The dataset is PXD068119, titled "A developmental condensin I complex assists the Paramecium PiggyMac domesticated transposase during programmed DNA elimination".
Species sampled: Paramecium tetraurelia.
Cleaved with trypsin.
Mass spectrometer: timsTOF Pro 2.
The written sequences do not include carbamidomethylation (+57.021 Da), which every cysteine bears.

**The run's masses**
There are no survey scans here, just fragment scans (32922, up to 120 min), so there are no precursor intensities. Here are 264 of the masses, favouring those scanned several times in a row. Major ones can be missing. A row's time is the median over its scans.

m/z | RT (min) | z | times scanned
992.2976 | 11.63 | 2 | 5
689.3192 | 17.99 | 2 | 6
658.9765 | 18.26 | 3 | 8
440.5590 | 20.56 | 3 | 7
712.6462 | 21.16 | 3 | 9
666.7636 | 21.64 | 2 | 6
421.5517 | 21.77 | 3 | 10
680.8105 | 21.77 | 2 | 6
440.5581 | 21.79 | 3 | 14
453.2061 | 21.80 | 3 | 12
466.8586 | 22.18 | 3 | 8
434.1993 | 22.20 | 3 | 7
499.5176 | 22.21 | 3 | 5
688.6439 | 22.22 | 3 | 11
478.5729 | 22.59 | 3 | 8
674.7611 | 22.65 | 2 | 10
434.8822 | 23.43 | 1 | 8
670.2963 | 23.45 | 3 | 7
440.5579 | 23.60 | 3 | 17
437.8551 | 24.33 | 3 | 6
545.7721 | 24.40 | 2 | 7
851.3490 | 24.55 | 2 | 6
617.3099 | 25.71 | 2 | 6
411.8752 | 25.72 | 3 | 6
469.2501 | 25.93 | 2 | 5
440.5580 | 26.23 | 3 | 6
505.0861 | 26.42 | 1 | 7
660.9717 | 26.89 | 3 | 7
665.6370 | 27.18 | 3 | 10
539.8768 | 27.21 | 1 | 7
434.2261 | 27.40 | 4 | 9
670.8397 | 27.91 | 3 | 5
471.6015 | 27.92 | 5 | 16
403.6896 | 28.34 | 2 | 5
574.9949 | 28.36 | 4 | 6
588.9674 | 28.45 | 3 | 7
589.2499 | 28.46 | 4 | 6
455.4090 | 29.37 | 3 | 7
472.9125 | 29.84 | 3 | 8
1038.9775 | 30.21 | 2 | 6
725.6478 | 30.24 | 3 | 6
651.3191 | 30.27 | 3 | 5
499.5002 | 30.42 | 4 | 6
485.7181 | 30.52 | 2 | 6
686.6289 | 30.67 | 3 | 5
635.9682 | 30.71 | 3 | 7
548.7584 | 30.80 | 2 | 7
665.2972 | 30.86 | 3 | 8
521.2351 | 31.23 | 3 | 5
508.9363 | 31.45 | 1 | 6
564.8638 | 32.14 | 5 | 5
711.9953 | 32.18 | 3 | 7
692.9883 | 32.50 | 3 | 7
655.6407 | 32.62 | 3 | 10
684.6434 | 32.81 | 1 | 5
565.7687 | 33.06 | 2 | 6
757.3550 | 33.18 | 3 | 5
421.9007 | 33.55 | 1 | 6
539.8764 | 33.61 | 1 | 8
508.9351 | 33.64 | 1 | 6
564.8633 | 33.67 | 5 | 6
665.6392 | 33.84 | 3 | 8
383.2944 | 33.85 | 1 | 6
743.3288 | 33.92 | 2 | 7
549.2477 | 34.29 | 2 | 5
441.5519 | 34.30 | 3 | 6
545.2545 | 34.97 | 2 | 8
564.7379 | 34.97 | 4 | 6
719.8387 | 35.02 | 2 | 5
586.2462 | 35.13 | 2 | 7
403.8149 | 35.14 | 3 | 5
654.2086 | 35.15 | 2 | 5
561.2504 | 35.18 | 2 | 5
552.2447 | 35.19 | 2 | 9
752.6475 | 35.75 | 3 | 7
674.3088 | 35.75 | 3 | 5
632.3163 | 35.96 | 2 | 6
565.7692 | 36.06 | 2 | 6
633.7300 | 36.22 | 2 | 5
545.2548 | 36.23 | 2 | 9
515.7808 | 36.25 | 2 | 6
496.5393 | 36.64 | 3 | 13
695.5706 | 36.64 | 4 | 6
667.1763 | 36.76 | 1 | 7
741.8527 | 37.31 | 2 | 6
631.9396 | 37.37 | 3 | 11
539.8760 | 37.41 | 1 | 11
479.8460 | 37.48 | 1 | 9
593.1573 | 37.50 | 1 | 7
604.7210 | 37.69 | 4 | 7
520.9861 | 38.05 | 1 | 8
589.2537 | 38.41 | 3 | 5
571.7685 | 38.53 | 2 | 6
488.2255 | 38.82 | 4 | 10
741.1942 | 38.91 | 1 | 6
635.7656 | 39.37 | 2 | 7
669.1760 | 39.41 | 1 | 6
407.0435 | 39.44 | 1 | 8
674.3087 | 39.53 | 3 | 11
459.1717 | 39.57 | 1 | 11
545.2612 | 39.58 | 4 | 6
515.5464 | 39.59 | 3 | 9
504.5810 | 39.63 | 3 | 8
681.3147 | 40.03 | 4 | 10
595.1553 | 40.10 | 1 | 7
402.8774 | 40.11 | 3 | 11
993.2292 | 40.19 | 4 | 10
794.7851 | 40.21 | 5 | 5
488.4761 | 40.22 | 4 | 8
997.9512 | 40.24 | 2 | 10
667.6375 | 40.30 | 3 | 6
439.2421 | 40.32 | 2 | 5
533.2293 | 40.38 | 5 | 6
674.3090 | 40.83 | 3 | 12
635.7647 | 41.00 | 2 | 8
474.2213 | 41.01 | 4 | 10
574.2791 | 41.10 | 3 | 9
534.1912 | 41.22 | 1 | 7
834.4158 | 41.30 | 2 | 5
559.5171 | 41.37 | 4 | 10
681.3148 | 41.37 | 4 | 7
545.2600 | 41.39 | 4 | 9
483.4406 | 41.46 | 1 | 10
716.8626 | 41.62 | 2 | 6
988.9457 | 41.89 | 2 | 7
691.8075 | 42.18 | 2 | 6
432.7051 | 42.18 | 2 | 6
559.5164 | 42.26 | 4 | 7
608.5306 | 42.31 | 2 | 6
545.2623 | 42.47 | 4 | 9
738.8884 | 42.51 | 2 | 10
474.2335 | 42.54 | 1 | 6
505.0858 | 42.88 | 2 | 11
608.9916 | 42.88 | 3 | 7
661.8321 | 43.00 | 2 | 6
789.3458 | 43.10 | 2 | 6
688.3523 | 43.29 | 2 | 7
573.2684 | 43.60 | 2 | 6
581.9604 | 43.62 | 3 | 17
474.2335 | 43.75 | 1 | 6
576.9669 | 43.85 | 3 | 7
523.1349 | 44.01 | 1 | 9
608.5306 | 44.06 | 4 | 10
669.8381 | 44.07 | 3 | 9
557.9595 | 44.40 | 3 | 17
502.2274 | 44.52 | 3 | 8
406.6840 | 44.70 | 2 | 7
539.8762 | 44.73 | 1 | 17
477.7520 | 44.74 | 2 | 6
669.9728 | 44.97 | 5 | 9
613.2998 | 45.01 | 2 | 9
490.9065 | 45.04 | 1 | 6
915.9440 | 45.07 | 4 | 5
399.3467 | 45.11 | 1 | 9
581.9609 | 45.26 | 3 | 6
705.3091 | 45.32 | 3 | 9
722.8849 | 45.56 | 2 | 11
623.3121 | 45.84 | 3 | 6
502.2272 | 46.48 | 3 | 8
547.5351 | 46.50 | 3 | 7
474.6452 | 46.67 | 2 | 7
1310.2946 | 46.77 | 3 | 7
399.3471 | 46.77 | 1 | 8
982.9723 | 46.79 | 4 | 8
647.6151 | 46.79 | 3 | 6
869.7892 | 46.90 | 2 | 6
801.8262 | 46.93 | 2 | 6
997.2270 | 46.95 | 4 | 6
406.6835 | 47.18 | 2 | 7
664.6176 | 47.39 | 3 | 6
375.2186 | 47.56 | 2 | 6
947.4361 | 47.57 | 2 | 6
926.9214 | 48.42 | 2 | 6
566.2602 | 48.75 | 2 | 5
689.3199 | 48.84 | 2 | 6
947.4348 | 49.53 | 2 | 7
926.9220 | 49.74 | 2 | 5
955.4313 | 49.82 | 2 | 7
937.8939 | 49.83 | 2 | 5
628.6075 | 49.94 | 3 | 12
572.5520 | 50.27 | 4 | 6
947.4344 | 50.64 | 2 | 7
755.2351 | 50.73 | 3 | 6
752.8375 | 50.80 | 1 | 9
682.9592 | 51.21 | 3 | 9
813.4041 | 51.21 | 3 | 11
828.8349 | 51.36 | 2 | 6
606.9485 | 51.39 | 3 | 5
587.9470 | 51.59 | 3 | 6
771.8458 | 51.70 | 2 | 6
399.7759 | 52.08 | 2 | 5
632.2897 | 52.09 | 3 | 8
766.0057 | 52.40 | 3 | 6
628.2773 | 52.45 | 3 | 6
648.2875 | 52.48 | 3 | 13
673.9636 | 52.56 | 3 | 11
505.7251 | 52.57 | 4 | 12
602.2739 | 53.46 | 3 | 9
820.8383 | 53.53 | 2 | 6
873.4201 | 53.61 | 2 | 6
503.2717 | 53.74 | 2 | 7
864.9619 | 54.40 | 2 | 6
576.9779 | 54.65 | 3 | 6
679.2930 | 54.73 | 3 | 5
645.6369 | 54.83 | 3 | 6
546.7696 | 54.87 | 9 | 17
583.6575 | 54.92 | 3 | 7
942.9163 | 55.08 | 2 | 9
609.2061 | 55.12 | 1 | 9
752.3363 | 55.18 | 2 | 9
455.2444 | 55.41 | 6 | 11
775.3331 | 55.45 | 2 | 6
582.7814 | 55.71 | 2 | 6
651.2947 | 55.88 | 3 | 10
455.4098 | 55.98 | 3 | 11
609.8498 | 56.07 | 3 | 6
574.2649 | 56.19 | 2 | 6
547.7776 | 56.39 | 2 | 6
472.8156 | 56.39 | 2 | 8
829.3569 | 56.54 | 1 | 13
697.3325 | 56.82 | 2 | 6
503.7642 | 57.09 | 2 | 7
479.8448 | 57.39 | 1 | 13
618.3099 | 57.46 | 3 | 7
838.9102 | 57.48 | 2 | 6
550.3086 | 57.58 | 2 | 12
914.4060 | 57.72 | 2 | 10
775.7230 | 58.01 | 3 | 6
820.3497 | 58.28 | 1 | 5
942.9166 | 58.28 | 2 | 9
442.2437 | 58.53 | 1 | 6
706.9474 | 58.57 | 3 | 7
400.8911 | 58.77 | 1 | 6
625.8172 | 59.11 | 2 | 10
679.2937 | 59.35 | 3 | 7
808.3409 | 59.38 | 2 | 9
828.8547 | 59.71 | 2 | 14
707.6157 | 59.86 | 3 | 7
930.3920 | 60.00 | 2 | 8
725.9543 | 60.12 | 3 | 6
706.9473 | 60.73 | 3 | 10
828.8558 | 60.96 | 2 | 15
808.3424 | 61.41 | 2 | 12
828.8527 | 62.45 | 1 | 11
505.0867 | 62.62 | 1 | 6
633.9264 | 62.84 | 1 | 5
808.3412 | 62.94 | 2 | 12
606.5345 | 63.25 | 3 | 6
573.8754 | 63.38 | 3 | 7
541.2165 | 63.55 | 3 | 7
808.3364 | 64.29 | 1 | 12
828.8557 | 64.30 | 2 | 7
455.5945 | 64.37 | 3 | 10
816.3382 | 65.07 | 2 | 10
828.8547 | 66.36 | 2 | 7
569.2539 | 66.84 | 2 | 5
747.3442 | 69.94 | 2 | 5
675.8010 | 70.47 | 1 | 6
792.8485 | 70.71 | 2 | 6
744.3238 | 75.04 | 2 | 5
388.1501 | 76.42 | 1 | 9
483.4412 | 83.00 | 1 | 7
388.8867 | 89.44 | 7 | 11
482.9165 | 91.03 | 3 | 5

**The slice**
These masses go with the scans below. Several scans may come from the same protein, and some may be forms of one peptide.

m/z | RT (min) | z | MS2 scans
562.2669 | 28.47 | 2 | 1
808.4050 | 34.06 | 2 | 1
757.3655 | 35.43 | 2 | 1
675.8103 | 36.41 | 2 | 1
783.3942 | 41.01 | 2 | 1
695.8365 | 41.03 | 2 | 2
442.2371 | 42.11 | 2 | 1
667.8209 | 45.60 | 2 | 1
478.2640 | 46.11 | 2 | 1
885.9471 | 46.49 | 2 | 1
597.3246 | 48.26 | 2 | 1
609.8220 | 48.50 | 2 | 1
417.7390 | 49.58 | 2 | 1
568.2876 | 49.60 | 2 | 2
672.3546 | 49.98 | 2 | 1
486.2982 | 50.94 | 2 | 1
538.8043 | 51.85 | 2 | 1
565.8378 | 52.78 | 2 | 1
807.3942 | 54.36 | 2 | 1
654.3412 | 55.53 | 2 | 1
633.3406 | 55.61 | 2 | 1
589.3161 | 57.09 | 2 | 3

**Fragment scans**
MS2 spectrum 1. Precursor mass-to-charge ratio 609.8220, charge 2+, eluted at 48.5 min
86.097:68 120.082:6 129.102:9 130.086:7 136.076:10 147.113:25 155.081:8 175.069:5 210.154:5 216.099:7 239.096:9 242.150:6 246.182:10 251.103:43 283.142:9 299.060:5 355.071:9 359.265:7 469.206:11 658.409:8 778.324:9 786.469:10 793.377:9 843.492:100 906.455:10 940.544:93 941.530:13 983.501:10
Assignments:
| m/z | ion |
|---|---|
| 147.113 | y1 +K |
| 246.182 | y2 +V |
| 359.265 | y3 +I |
| 658.409 | y6 +GEI |
| 786.469 | y8 +GA |
| 843.492 | y9 +G |
| 940.544 | y10 +P |
| 129.102 | y1-H2O |
| 130.086 | y1-NH3 |
| 251.103 | a2 |
| 155.081 | internal PG |
| 283.142 | internal PGGA |
| 469.206 | internal PGGAGE |
| 86.097 | imm L/I |
| 136.076 | imm Y |
Best match: DYPGGAGEIIVK (prob. 99%)
From: Uncharacterized protein (GSPATT00013763001, A0D5L6)

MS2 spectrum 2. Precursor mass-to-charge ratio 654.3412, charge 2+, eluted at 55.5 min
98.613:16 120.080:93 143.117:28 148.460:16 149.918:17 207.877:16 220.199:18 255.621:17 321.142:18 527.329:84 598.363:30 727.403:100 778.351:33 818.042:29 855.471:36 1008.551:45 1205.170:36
Assignments:
| m/z | ion |
|---|---|
| 527.329 | y5 |
| 598.363 | y6 +A |
| 727.403 | y7 +E |
| 855.471 | y8 +Q |
| 120.080 | imm F |
Best match: FSFAQEAPAIAR (prob. 90%)
From: Uncharacterized protein (GSPATT00005249001, A0BPN2)

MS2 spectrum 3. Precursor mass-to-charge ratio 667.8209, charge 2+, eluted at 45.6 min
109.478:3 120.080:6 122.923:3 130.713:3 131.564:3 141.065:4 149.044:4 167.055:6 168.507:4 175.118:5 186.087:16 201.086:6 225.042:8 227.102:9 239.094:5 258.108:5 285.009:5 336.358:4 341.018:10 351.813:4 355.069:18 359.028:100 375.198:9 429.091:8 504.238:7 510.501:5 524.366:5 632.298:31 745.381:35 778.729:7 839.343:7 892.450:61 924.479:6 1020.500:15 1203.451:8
Assignments:
| m/z | ion |
|---|---|
| 175.118 | y1 +R |
| 375.198 | y3 +AE |
| 504.238 | y4 +E |
| 632.298 | y5 +Q |
| 745.381 | y6 +I |
| 892.450 | y7 +F |
| 1020.500 | y8 +Q |
| 186.087 | b3 +GGA |
| 201.086 | internal AE |
| 258.108 | internal EQ |
| 120.080 | imm F |
Best match: GGAEQFIQEAER (prob. 99%)
From: T-complex protein 1 subunit eta (GSPATT00003544001, A0E5W4)

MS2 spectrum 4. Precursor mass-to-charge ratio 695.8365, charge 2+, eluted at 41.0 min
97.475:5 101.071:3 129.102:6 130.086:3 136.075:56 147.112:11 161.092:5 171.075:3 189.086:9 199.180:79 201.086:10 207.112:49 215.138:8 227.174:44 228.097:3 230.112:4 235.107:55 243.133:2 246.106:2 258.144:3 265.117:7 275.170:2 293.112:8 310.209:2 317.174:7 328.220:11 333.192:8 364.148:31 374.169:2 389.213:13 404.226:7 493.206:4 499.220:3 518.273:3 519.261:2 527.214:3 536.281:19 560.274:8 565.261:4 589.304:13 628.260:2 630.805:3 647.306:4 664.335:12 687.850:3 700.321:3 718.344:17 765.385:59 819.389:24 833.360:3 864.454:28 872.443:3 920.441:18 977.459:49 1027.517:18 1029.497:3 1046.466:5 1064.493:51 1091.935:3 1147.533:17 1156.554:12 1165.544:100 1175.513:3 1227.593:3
Assignments:
| m/z | ion |
|---|---|
| 147.112 | y1 +K |
| 275.170 | y2 +Q |
| 389.213 | y3 +N |
| 536.281 | y4 +F |
| 664.335 | y5 +Q |
| 765.385 | y6 +T |
| 864.454 | y7 +V |
| 1027.517 | y8 +Y |
| 1156.554 | y9 +E |
| 1227.593 | y10 +A |
| 235.107 | b2 +YA |
| 364.148 | b3 +E |
| 527.214 | b4 +Y |
| 129.102 | y1-H2O |
| 130.086 | y1-NH3 |
| 258.144 | y2-NH3 |
| 518.273 | y4-H2O |
| 647.306 | y5-NH3 |
| 207.112 | a2 |
| 499.220 | a4 |
| 101.071 | imm Q |
| 136.075 | imm Y |
Best match: YAEYVTQFNQK (prob. 99%)
From: Uncharacterized protein (GSPATT00012836001, A0D2R1)

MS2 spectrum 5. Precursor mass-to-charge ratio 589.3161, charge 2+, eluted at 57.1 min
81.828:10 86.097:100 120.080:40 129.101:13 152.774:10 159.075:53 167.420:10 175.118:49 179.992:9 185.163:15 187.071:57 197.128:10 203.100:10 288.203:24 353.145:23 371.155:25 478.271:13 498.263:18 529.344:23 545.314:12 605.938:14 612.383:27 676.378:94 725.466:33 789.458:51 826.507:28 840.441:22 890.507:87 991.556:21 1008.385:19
Assignments:
| m/z | ion |
|---|---|
| 175.118 | y1 +R |
| 288.203 | y2 +I |
| 529.344 | y4 +QL |
| 676.378 | y5 +M[Oxidation] |
| 789.458 | y6 +I |
| 890.507 | y7 +T |
| 991.556 | y8 +T |
| 187.071 | b2 +DA |
| 612.383 | y5-CH4SO |
| 725.466 | y6-CH4SO |
| 826.507 | y7-CH4SO |
| 371.155 | b4-H2O |
| 159.075 | a2 |
| 203.100 | internal TT |
| 86.097 | imm L/I |
Best match: DATTIM[Oxidation]QLIR (prob. 99%)
From: Chromosome undetermined scaffold_26, whole genome shotgun sequence (GSPATT00003902001, A0CS65)

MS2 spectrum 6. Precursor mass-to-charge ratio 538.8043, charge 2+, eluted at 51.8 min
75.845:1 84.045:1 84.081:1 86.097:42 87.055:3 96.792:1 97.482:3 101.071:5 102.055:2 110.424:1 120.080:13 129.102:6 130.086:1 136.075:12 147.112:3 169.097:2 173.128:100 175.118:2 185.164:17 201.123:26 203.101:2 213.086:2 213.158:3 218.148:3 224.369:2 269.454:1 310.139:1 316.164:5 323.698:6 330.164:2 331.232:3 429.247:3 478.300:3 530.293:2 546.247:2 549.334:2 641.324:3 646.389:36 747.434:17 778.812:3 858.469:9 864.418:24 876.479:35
Assignments:
| m/z | ion |
|---|---|
| 147.112 | y1 +K |
| 218.148 | y2 +A |
| 331.232 | y3 +L |
| 478.300 | y4 +F |
| 549.334 | y5 +A |
| 646.389 | y6 +P |
| 323.698 | y6++ |
| 747.434 | y7 +T |
| 876.479 | y8 +E |
| 201.123 | b2 +SL |
| 330.164 | b3 +E |
| 129.102 | y1-H2O |
| 130.086 | y1-NH3 |
| 858.469 | y8-H2O |
| 173.128 | a2 |
| 169.097 | internal PA |
| 316.164 | internal PAF |
| 429.247 | internal PAFL |
| 84.045 | imm E-H2O |
| 84.081 | imm K-NH3 |
| 86.097 | imm L/I |
| 102.055 | imm E |
| 120.080 | imm F |
Best match: SLETPAFLAK (prob. 99%)
From: Uncharacterized protein (GSPATT00008760001, A0CNF1)

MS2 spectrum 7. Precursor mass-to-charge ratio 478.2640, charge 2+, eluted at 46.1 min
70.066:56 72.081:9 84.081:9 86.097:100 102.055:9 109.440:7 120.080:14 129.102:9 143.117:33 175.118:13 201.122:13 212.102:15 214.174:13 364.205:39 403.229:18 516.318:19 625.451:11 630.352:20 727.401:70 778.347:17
Assignments:
| m/z | ion |
|---|---|
| 175.118 | y1 +R |
| 403.229 | y3 +LD |
| 516.318 | y4 +I |
| 630.352 | y5 +N |
| 727.401 | y6 +P |
| 364.205 | y6++ |
| 201.122 | a2 |
| 212.102 | internal PN |
| 70.066 | imm P |
| 86.097 | imm L/I |
Best match: LDPNILDR (prob. 99%)
From: T-complex protein 1 subunit eta (GSPATT00003544001, A0E5W4)

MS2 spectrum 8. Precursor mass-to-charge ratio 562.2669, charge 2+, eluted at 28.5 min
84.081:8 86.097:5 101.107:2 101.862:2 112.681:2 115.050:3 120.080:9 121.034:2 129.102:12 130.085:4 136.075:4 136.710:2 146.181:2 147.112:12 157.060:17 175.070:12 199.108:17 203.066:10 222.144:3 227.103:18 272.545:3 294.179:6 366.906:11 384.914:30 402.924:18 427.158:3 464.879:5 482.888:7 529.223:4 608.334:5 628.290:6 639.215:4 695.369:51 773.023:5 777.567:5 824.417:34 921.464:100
Assignments:
| m/z | ion |
|---|---|
| 147.112 | y1 +K |
| 294.179 | y2 +F |
| 608.334 | y5 +TNV |
| 695.369 | y6 +S |
| 824.417 | y7 +E |
| 921.464 | y8 +P |
| 203.066 | b2 +SD |
| 129.102 | y1-H2O |
| 130.085 | y1-NH3 |
| 175.070 | a2 |
| 199.108 | internal PE-CO |
| 227.103 | internal PE |
| 529.223 | internal PESTN |
| 628.290 | internal PESTNV |
| 84.081 | imm K-NH3 |
| 101.107 | imm K |
| 120.080 | imm F |
Best match: SDPESTNVFK (prob. 99%)
From: Uncharacterized protein (GSPATT00013763001, A0D5L6)

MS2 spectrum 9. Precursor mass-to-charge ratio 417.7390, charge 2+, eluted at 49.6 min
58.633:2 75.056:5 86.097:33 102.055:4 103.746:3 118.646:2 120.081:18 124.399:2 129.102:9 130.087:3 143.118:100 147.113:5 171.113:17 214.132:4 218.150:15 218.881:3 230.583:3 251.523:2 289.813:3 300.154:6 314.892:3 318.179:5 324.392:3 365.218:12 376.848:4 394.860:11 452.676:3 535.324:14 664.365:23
Assignments:
| m/z | ion |
|---|---|
| 147.113 | y1 +K |
| 218.150 | y2 +A |
| 365.218 | y3 +F |
| 535.324 | y5 +GL |
| 664.365 | y6 +E |
| 171.113 | b2 +GI |
| 300.154 | b3 +E |
| 129.102 | y1-H2O |
| 130.087 | y1-NH3 |
| 143.118 | a2 |
| 318.179 | internal GLF |
| 86.097 | imm L/I |
| 102.055 | imm E |
| 120.081 | imm F |
Best match: GIEGLFAK (prob. 80%); or other (prob. 20%)
From: Dihydrolipoyl dehydrogenase (GSPATT00025706001, A0EDJ6), if the peptide is right

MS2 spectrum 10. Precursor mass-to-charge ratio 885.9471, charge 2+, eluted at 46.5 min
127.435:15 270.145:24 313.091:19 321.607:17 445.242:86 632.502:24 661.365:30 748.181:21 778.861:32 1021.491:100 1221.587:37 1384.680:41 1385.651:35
Assignments:
| m/z | ion |
|---|---|
| 661.365 | y6 |
| 1021.491 | y10 |
| 1221.587 | y12 +SI |
| 1384.680 | y13 +Y |
| 270.145 | b3-H2O |
Best match: VTSVYSISSADGQTSIR (prob. 90%)
From: Sec16 Sec23-binding domain-containing protein (GSPATT00038907001, A0CRZ0)

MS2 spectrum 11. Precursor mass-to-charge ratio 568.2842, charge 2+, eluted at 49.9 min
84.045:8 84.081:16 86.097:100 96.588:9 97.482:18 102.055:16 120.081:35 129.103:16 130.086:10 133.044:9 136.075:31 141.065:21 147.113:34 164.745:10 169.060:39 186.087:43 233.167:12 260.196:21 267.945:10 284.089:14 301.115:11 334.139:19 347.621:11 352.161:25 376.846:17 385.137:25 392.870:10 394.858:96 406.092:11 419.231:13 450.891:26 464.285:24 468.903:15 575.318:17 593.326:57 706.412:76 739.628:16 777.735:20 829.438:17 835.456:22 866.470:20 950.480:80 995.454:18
Assignments:
| m/z | ion |
|---|---|
| 147.113 | y1 +K |
| 260.196 | y2 +I |
| 464.285 | y4 +GF |
| 593.326 | y5 +E |
| 706.412 | y6 +I |
| 835.456 | y7 +E |
| 950.480 | y8 +D |
| 186.087 | b2 +AN |
| 301.115 | b3 +D |
| 129.103 | y1-H2O |
| 130.086 | y1-NH3 |
| 575.318 | y5-H2O |
| 169.060 | b2-NH3 |
| 284.089 | b3-NH3 |
| 334.139 | internal EGF |
| 84.045 | imm E-H2O |
| 84.081 | imm K-NH3 |
| 86.097 | imm L/I |
| 102.055 | imm E |
| 120.081 | imm F |
Best match: ANDEIEGFIK (prob. 99%)
From: Dihydrolipoyl dehydrogenase (GSPATT00025706001, A0EDJ6)

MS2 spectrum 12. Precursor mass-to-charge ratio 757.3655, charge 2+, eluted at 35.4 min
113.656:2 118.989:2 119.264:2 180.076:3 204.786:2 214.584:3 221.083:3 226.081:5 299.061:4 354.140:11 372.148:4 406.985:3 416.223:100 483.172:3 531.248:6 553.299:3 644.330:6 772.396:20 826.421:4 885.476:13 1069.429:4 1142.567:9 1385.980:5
Assignments:
| m/z | ion |
|---|---|
| 416.223 | y4 |
| 531.248 | y5 +D |
| 644.330 | y6 +L |
| 772.396 | y7 +Q |
| 885.476 | y8 +L |
| 1142.567 | y10 +EQ |
| 372.148 | b3 +ENQ |
| 226.081 | b2-H2O |
| 354.140 | b3-H2O |
| 483.172 | b4-H2O |
Best match: ENQEQLQLDPGSR (prob. 99%)
From: Uncharacterized protein (GSPATT00013763001, A0D5L6)

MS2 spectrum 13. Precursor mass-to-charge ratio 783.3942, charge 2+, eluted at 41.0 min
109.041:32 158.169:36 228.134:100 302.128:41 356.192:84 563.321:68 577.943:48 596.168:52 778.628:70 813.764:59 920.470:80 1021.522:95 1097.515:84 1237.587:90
Assignments:
| m/z | ion |
|---|---|
| 563.321 | y5 |
| 920.470 | y8 +DEI |
| 1021.522 | y9 +T |
| 228.134 | b2 +IN |
Best match: INTSQTDEILSTSR as its M+1 isotope (prob. 85%); or other (prob. 15%)
From: Uncharacterized protein (GSPATT00030152001, A0BLV1)

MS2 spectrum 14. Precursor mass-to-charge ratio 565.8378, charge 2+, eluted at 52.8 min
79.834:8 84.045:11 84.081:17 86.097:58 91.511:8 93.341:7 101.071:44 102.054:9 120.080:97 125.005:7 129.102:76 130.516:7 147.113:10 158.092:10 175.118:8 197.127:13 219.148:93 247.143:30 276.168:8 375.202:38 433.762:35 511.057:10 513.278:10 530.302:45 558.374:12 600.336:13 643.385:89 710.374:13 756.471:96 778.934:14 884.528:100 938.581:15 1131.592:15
Assignments:
| m/z | ion |
|---|---|
| 175.118 | y1 +R |
| 530.302 | y4 +QNI |
| 643.385 | y5 +I |
| 756.471 | y6 +I |
| 884.528 | y7 +Q |
| 247.143 | b2 +FV |
| 375.202 | b3 +Q |
| 158.092 | y1-NH3 |
| 513.278 | y4-NH3 |
| 219.148 | a2 |
| 84.045 | imm Q-NH3 |
| 86.097 | imm L/I |
| 101.071 | imm Q |
| 120.080 | imm F |
Best match: FVQIIQNIR (prob. 99%)
From: Aminotransferase class V domain-containing protein (GSPATT00034177001, A0C1N3)

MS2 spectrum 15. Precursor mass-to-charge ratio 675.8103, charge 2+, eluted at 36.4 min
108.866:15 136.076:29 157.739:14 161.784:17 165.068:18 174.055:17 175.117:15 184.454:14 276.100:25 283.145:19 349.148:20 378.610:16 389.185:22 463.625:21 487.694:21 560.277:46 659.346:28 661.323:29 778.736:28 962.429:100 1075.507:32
Assignments:
| m/z | ion |
|---|---|
| 175.117 | y1 +R |
| 560.277 | y5 |
| 661.323 | y6 +T |
| 962.429 | y8 +WD |
| 1075.507 | y9 +I |
| 276.100 | b2 +M[Oxidation]Q |
| 389.185 | b3 +I |
Best match: M[Oxidation]QIWDTAGQER (prob. 95%)
From: Chromosome undetermined scaffold_121, whole genome shotgun sequence (rab_A10, Q3SDI6)

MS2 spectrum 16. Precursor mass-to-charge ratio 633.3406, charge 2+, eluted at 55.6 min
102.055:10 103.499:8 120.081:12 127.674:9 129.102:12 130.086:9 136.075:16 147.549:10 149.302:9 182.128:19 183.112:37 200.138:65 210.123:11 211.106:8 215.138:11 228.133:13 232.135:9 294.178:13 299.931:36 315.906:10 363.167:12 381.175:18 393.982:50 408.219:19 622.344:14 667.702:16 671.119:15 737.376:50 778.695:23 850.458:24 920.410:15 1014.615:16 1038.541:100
Assignments:
| m/z | ion |
|---|---|
| 294.178 | y2 +FK |
| 408.219 | y3 +N |
| 622.344 | y5 +LT |
| 737.376 | y6 +D |
| 850.458 | y7 +L |
| 1038.541 | y9 +ST |
| 228.133 | b2 +QV |
| 129.102 | y1-H2O |
| 130.086 | y1-NH3 |
| 210.123 | b2-H2O |
| 211.106 | b2-NH3 |
| 200.138 | a2 |
| 215.138 | internal TL |
| 120.081 | imm F |
Best match: QVSTLDLTNFK (prob. 99%)
From: Large ribosomal subunit protein uL15/eL18 domain-containing protein (GSPATT00035112001, A0C4B5)

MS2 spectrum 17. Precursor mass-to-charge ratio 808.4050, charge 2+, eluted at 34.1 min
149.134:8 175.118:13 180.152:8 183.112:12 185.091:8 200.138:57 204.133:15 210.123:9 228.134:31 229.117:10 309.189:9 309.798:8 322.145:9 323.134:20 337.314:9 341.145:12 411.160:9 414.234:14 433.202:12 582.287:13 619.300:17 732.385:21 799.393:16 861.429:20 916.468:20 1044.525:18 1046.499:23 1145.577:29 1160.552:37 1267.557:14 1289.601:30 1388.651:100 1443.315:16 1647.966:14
Assignments:
| m/z | ion |
|---|---|
| 175.118 | y1 +R |
| 433.202 | y3 +EE |
| 619.300 | y5 +SV |
| 732.385 | y6 +L |
| 861.429 | y7 +E |
| 1046.499 | y9 +GQ |
| 1160.552 | y10 +N |
| 1289.601 | y11 +E |
| 1388.651 | y12 +V |
| 228.134 | b2 +QV |
| 210.123 | b2-H2O |
| 309.189 | b3-H2O |
| 200.138 | a2 |
| 799.393 | p-H2O++ |
| 229.117 | internal VE |
Best match: QVVENGQELSVEER (prob. 90%)
From: Chromosome undetermined scaffold_26, whole genome shotgun sequence (GSPATT00003902001, A0CS65)

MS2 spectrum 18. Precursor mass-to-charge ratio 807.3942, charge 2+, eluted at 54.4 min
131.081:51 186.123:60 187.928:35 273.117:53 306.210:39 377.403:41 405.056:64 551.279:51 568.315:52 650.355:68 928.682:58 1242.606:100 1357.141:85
Assignments:
| m/z | ion |
|---|---|
| 551.279 | y5 |
| 650.355 | y6 +V |
| 1242.606 | y11 |
| 273.117 | b3 +SAN |
| 131.081 | a2 |
Best match: SANVDNSYIVFGEAK (prob. 90%)
From: NAC-A/B domain-containing protein (GSPATT00001747001, A0D6N9)

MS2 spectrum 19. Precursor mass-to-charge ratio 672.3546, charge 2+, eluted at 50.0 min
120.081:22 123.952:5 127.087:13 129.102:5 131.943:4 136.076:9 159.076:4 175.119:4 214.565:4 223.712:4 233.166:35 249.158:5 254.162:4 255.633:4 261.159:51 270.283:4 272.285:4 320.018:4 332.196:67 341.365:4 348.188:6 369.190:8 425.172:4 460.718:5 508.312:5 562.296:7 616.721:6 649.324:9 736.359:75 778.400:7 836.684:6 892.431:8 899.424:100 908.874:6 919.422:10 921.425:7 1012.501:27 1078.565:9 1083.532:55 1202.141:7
Assignments:
| m/z | ion |
|---|---|
| 175.119 | y1 +R |
| 562.296 | y5 |
| 649.324 | y6 +S |
| 736.359 | y7 +S |
| 899.424 | y8 +Y |
| 1012.501 | y9 +L |
| 1083.532 | y10 +A |
| 261.159 | b2 +LF |
| 332.196 | b3 +A |
| 233.166 | a2 |
| 348.188 | internal ALY |
| 120.081 | imm F |
| 136.076 | imm Y |
Best match: LFALYSSTAQSR (prob. 99%)
From: ADP,ATP carrier protein (GSPATT00006306001, A0C4U0)

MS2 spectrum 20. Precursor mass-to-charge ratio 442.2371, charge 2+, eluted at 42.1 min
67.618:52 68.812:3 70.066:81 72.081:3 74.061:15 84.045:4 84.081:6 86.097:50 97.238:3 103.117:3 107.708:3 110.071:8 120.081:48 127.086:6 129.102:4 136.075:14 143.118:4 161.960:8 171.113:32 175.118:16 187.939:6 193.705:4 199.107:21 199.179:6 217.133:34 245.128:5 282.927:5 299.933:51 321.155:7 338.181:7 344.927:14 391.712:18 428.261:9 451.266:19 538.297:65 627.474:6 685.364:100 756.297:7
Assignments:
| m/z | ion |
|---|---|
| 175.118 | y1 +R |
| 338.181 | y2 +Y |
| 451.266 | y3 +I |
| 538.297 | y4 +S |
| 685.364 | y5 +F |
| 391.712 | y6++ +P |
| 199.107 | b2 +TP |
| 321.155 | y2-NH3 |
| 74.061 | a1 |
| 171.113 | a2 |
| 217.133 | internal PF-CO |
| 245.128 | internal PF |
| 70.066 | imm P |
| 86.097 | imm L/I |
| 120.081 | imm F |
| 136.075 | imm Y |
Best match: TPFSIYR (prob. 99%)
From: ADP,ATP carrier protein (GSPATT00006306001, A0C4U0)

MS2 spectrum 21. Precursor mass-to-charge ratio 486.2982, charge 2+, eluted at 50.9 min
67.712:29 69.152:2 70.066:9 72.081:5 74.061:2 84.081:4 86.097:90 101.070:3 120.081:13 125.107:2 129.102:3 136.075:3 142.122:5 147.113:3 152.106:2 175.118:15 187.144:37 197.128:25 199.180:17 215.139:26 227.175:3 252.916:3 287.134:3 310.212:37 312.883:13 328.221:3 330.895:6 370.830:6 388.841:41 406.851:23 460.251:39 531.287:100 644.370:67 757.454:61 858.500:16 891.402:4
Assignments:
| m/z | ion |
|---|---|
| 175.118 | y1 +R |
| 460.251 | y4 +GVE |
| 531.287 | y5 +A |
| 644.370 | y6 +L |
| 757.454 | y7 +L |
| 858.500 | y8 +T |
| 215.139 | b2 +LT |
| 328.221 | b3 +L |
| 287.134 | y2-NH3 |
| 197.128 | b2-H2O |
| 310.212 | b3-H2O |
| 187.144 | a2 |
| 199.180 | internal LL-CO |
| 227.175 | internal LL |
| 72.081 | imm V |
| 74.061 | imm T |
| 86.097 | imm L/I |
Best match: LTLLAGVER (prob. 99%)
From: ADP,ATP carrier protein (GSPATT00006306001, A0C4U0)

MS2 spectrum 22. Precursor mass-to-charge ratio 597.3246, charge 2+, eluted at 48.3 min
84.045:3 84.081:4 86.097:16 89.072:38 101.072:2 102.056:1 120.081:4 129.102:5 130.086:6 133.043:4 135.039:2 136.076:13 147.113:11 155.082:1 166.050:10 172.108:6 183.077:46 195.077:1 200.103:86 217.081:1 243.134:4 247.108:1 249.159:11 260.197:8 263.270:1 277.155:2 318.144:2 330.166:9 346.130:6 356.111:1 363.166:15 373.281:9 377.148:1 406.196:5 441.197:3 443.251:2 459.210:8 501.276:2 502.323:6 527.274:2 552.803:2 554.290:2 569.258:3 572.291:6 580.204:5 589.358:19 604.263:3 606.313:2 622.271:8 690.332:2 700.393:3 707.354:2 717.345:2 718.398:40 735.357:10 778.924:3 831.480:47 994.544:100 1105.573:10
Assignments:
| m/z | ion |
|---|---|
| 147.113 | y1 +K |
| 260.197 | y2 +I |
| 373.281 | y3 +L |
| 502.323 | y4 +E |
| 589.358 | y5 +S |
| 718.398 | y6 +E |
| 831.480 | y7 +L |
| 994.544 | y8 +Y |
| 200.103 | b2 +AQ |
| 363.166 | b3 +Y |
| 129.102 | y1-H2O |
| 130.086 | y1-NH3 |
| 700.393 | y6-H2O |
| 1105.573 | y9-NH3 |
| 552.803 | y9-H2O++ |
| 183.077 | b2-NH3 |
| 172.108 | a2 |
| 217.081 | internal ES |
| 243.134 | internal LE |
| 249.159 | internal YL-CO |
| 277.155 | internal YL |
| 330.166 | internal LES |
| 406.196 | internal YLE |
| 443.251 | internal SELI |
| 459.210 | internal LESE |
| 84.045 | imm E-H2O |
| 84.081 | imm K-NH3 |
| 86.097 | imm L/I |
| 101.072 | imm Q |
| 102.056 | imm E |
| 136.076 | imm Y |
Best match: AQYLESELIK (prob. 99%)
From: Uncharacterized protein (GSPATT00013763001, A0D5L6)

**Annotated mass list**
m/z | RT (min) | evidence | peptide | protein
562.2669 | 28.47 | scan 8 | SDPESTNVFK | Uncharacterized protein (A0D5L6)
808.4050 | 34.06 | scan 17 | QVVENGQELSVEER | Chromosome undetermined scaffold_26, whole genome shotgun sequence (A0CS65)
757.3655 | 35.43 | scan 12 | ENQEQLQLDPGSR | Uncharacterized protein (A0D5L6)
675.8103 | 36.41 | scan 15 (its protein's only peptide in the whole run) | M[Oxidation]QIWDTAGQER | Chromosome undetermined scaffold_121, whole genome shotgun sequence (Q3SDI6) (rests on one peptide)
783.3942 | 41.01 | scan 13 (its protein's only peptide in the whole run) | INTSQTDEILSTSR as its M+1 isotope | Uncharacterized protein (A0BLV1) (rests on one peptide)
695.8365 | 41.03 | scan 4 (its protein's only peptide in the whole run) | YAEYVTQFNQK | Uncharacterized protein (A0D2R1) (rests on one peptide)
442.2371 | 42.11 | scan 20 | TPFSIYR | ADP,ATP carrier protein (A0C4U0)
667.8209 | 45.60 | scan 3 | GGAEQFIQEAER | T-complex protein 1 subunit eta (A0E5W4)
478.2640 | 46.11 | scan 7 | LDPNILDR | T-complex protein 1 subunit eta (A0E5W4)
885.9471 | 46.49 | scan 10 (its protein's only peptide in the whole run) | VTSVYSISSADGQTSIR | Sec16 Sec23-binding domain-containing protein (A0CRZ0) (rests on one peptide)
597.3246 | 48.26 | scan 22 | AQYLESELIK | Uncharacterized protein (A0D5L6)
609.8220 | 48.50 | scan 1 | DYPGGAGEIIVK | Uncharacterized protein (A0D5L6)
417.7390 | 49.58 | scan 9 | GIEGLFAK (uncertain) | Dihydrolipoyl dehydrogenase (A0EDJ6), if the peptide is right
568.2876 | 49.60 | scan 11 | ANDEIEGFIK | Dihydrolipoyl dehydrogenase (A0EDJ6)
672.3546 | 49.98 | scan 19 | LFALYSSTAQSR | ADP,ATP carrier protein (A0C4U0)
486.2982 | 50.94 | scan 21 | LTLLAGVER | ADP,ATP carrier protein (A0C4U0)
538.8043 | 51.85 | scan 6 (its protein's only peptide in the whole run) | SLETPAFLAK | Uncharacterized protein (A0CNF1) (rests on one peptide)
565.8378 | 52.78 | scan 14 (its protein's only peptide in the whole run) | FVQIIQNIR | Aminotransferase class V domain-containing protein (A0C1N3) (rests on one peptide)
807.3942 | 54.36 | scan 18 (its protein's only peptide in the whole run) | SANVDNSYIVFGEAK | NAC-A/B domain-containing protein (A0D6N9) (rests on one peptide)
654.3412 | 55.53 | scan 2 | FSFAQEAPAIAR | Uncharacterized protein (A0BPN2)
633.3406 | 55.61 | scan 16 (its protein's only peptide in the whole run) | QVSTLDLTNFK | Large ribosomal subunit protein uL15/eL18 domain-containing protein (A0C4B5) (rests on one peptide)
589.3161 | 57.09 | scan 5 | DATTIM[Oxidation]QLIR | Chromosome undetermined scaffold_26, whole genome shotgun sequence (A0CS65)

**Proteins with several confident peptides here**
- Scans 1, 8, 12 and 22: 4 peptides of Uncharacterized protein (GSPATT00013763001, A0D5L6). These scans cover residues 101-110, 127-138 and 310-332 of its 693 residues.
- Scans 3 and 7: 2 peptides of T-complex protein 1 subunit eta (GSPATT00003544001, A0E5W4). These scans cover residues 188-195 and 379-390 of its 553 residues.
- Scans 5 and 17: 2 peptides of Chromosome undetermined scaffold_26, whole genome shotgun sequence (GSPATT00003902001, A0CS65). These scans cover residues 29-42 and 221-230 of its 250 residues.
- Scans 19, 20 and 21: 3 peptides of ADP,ATP carrier protein (GSPATT00006306001, A0C4U0). These scans cover residues 78-86, 277-283 and 299-310 of its 333 residues.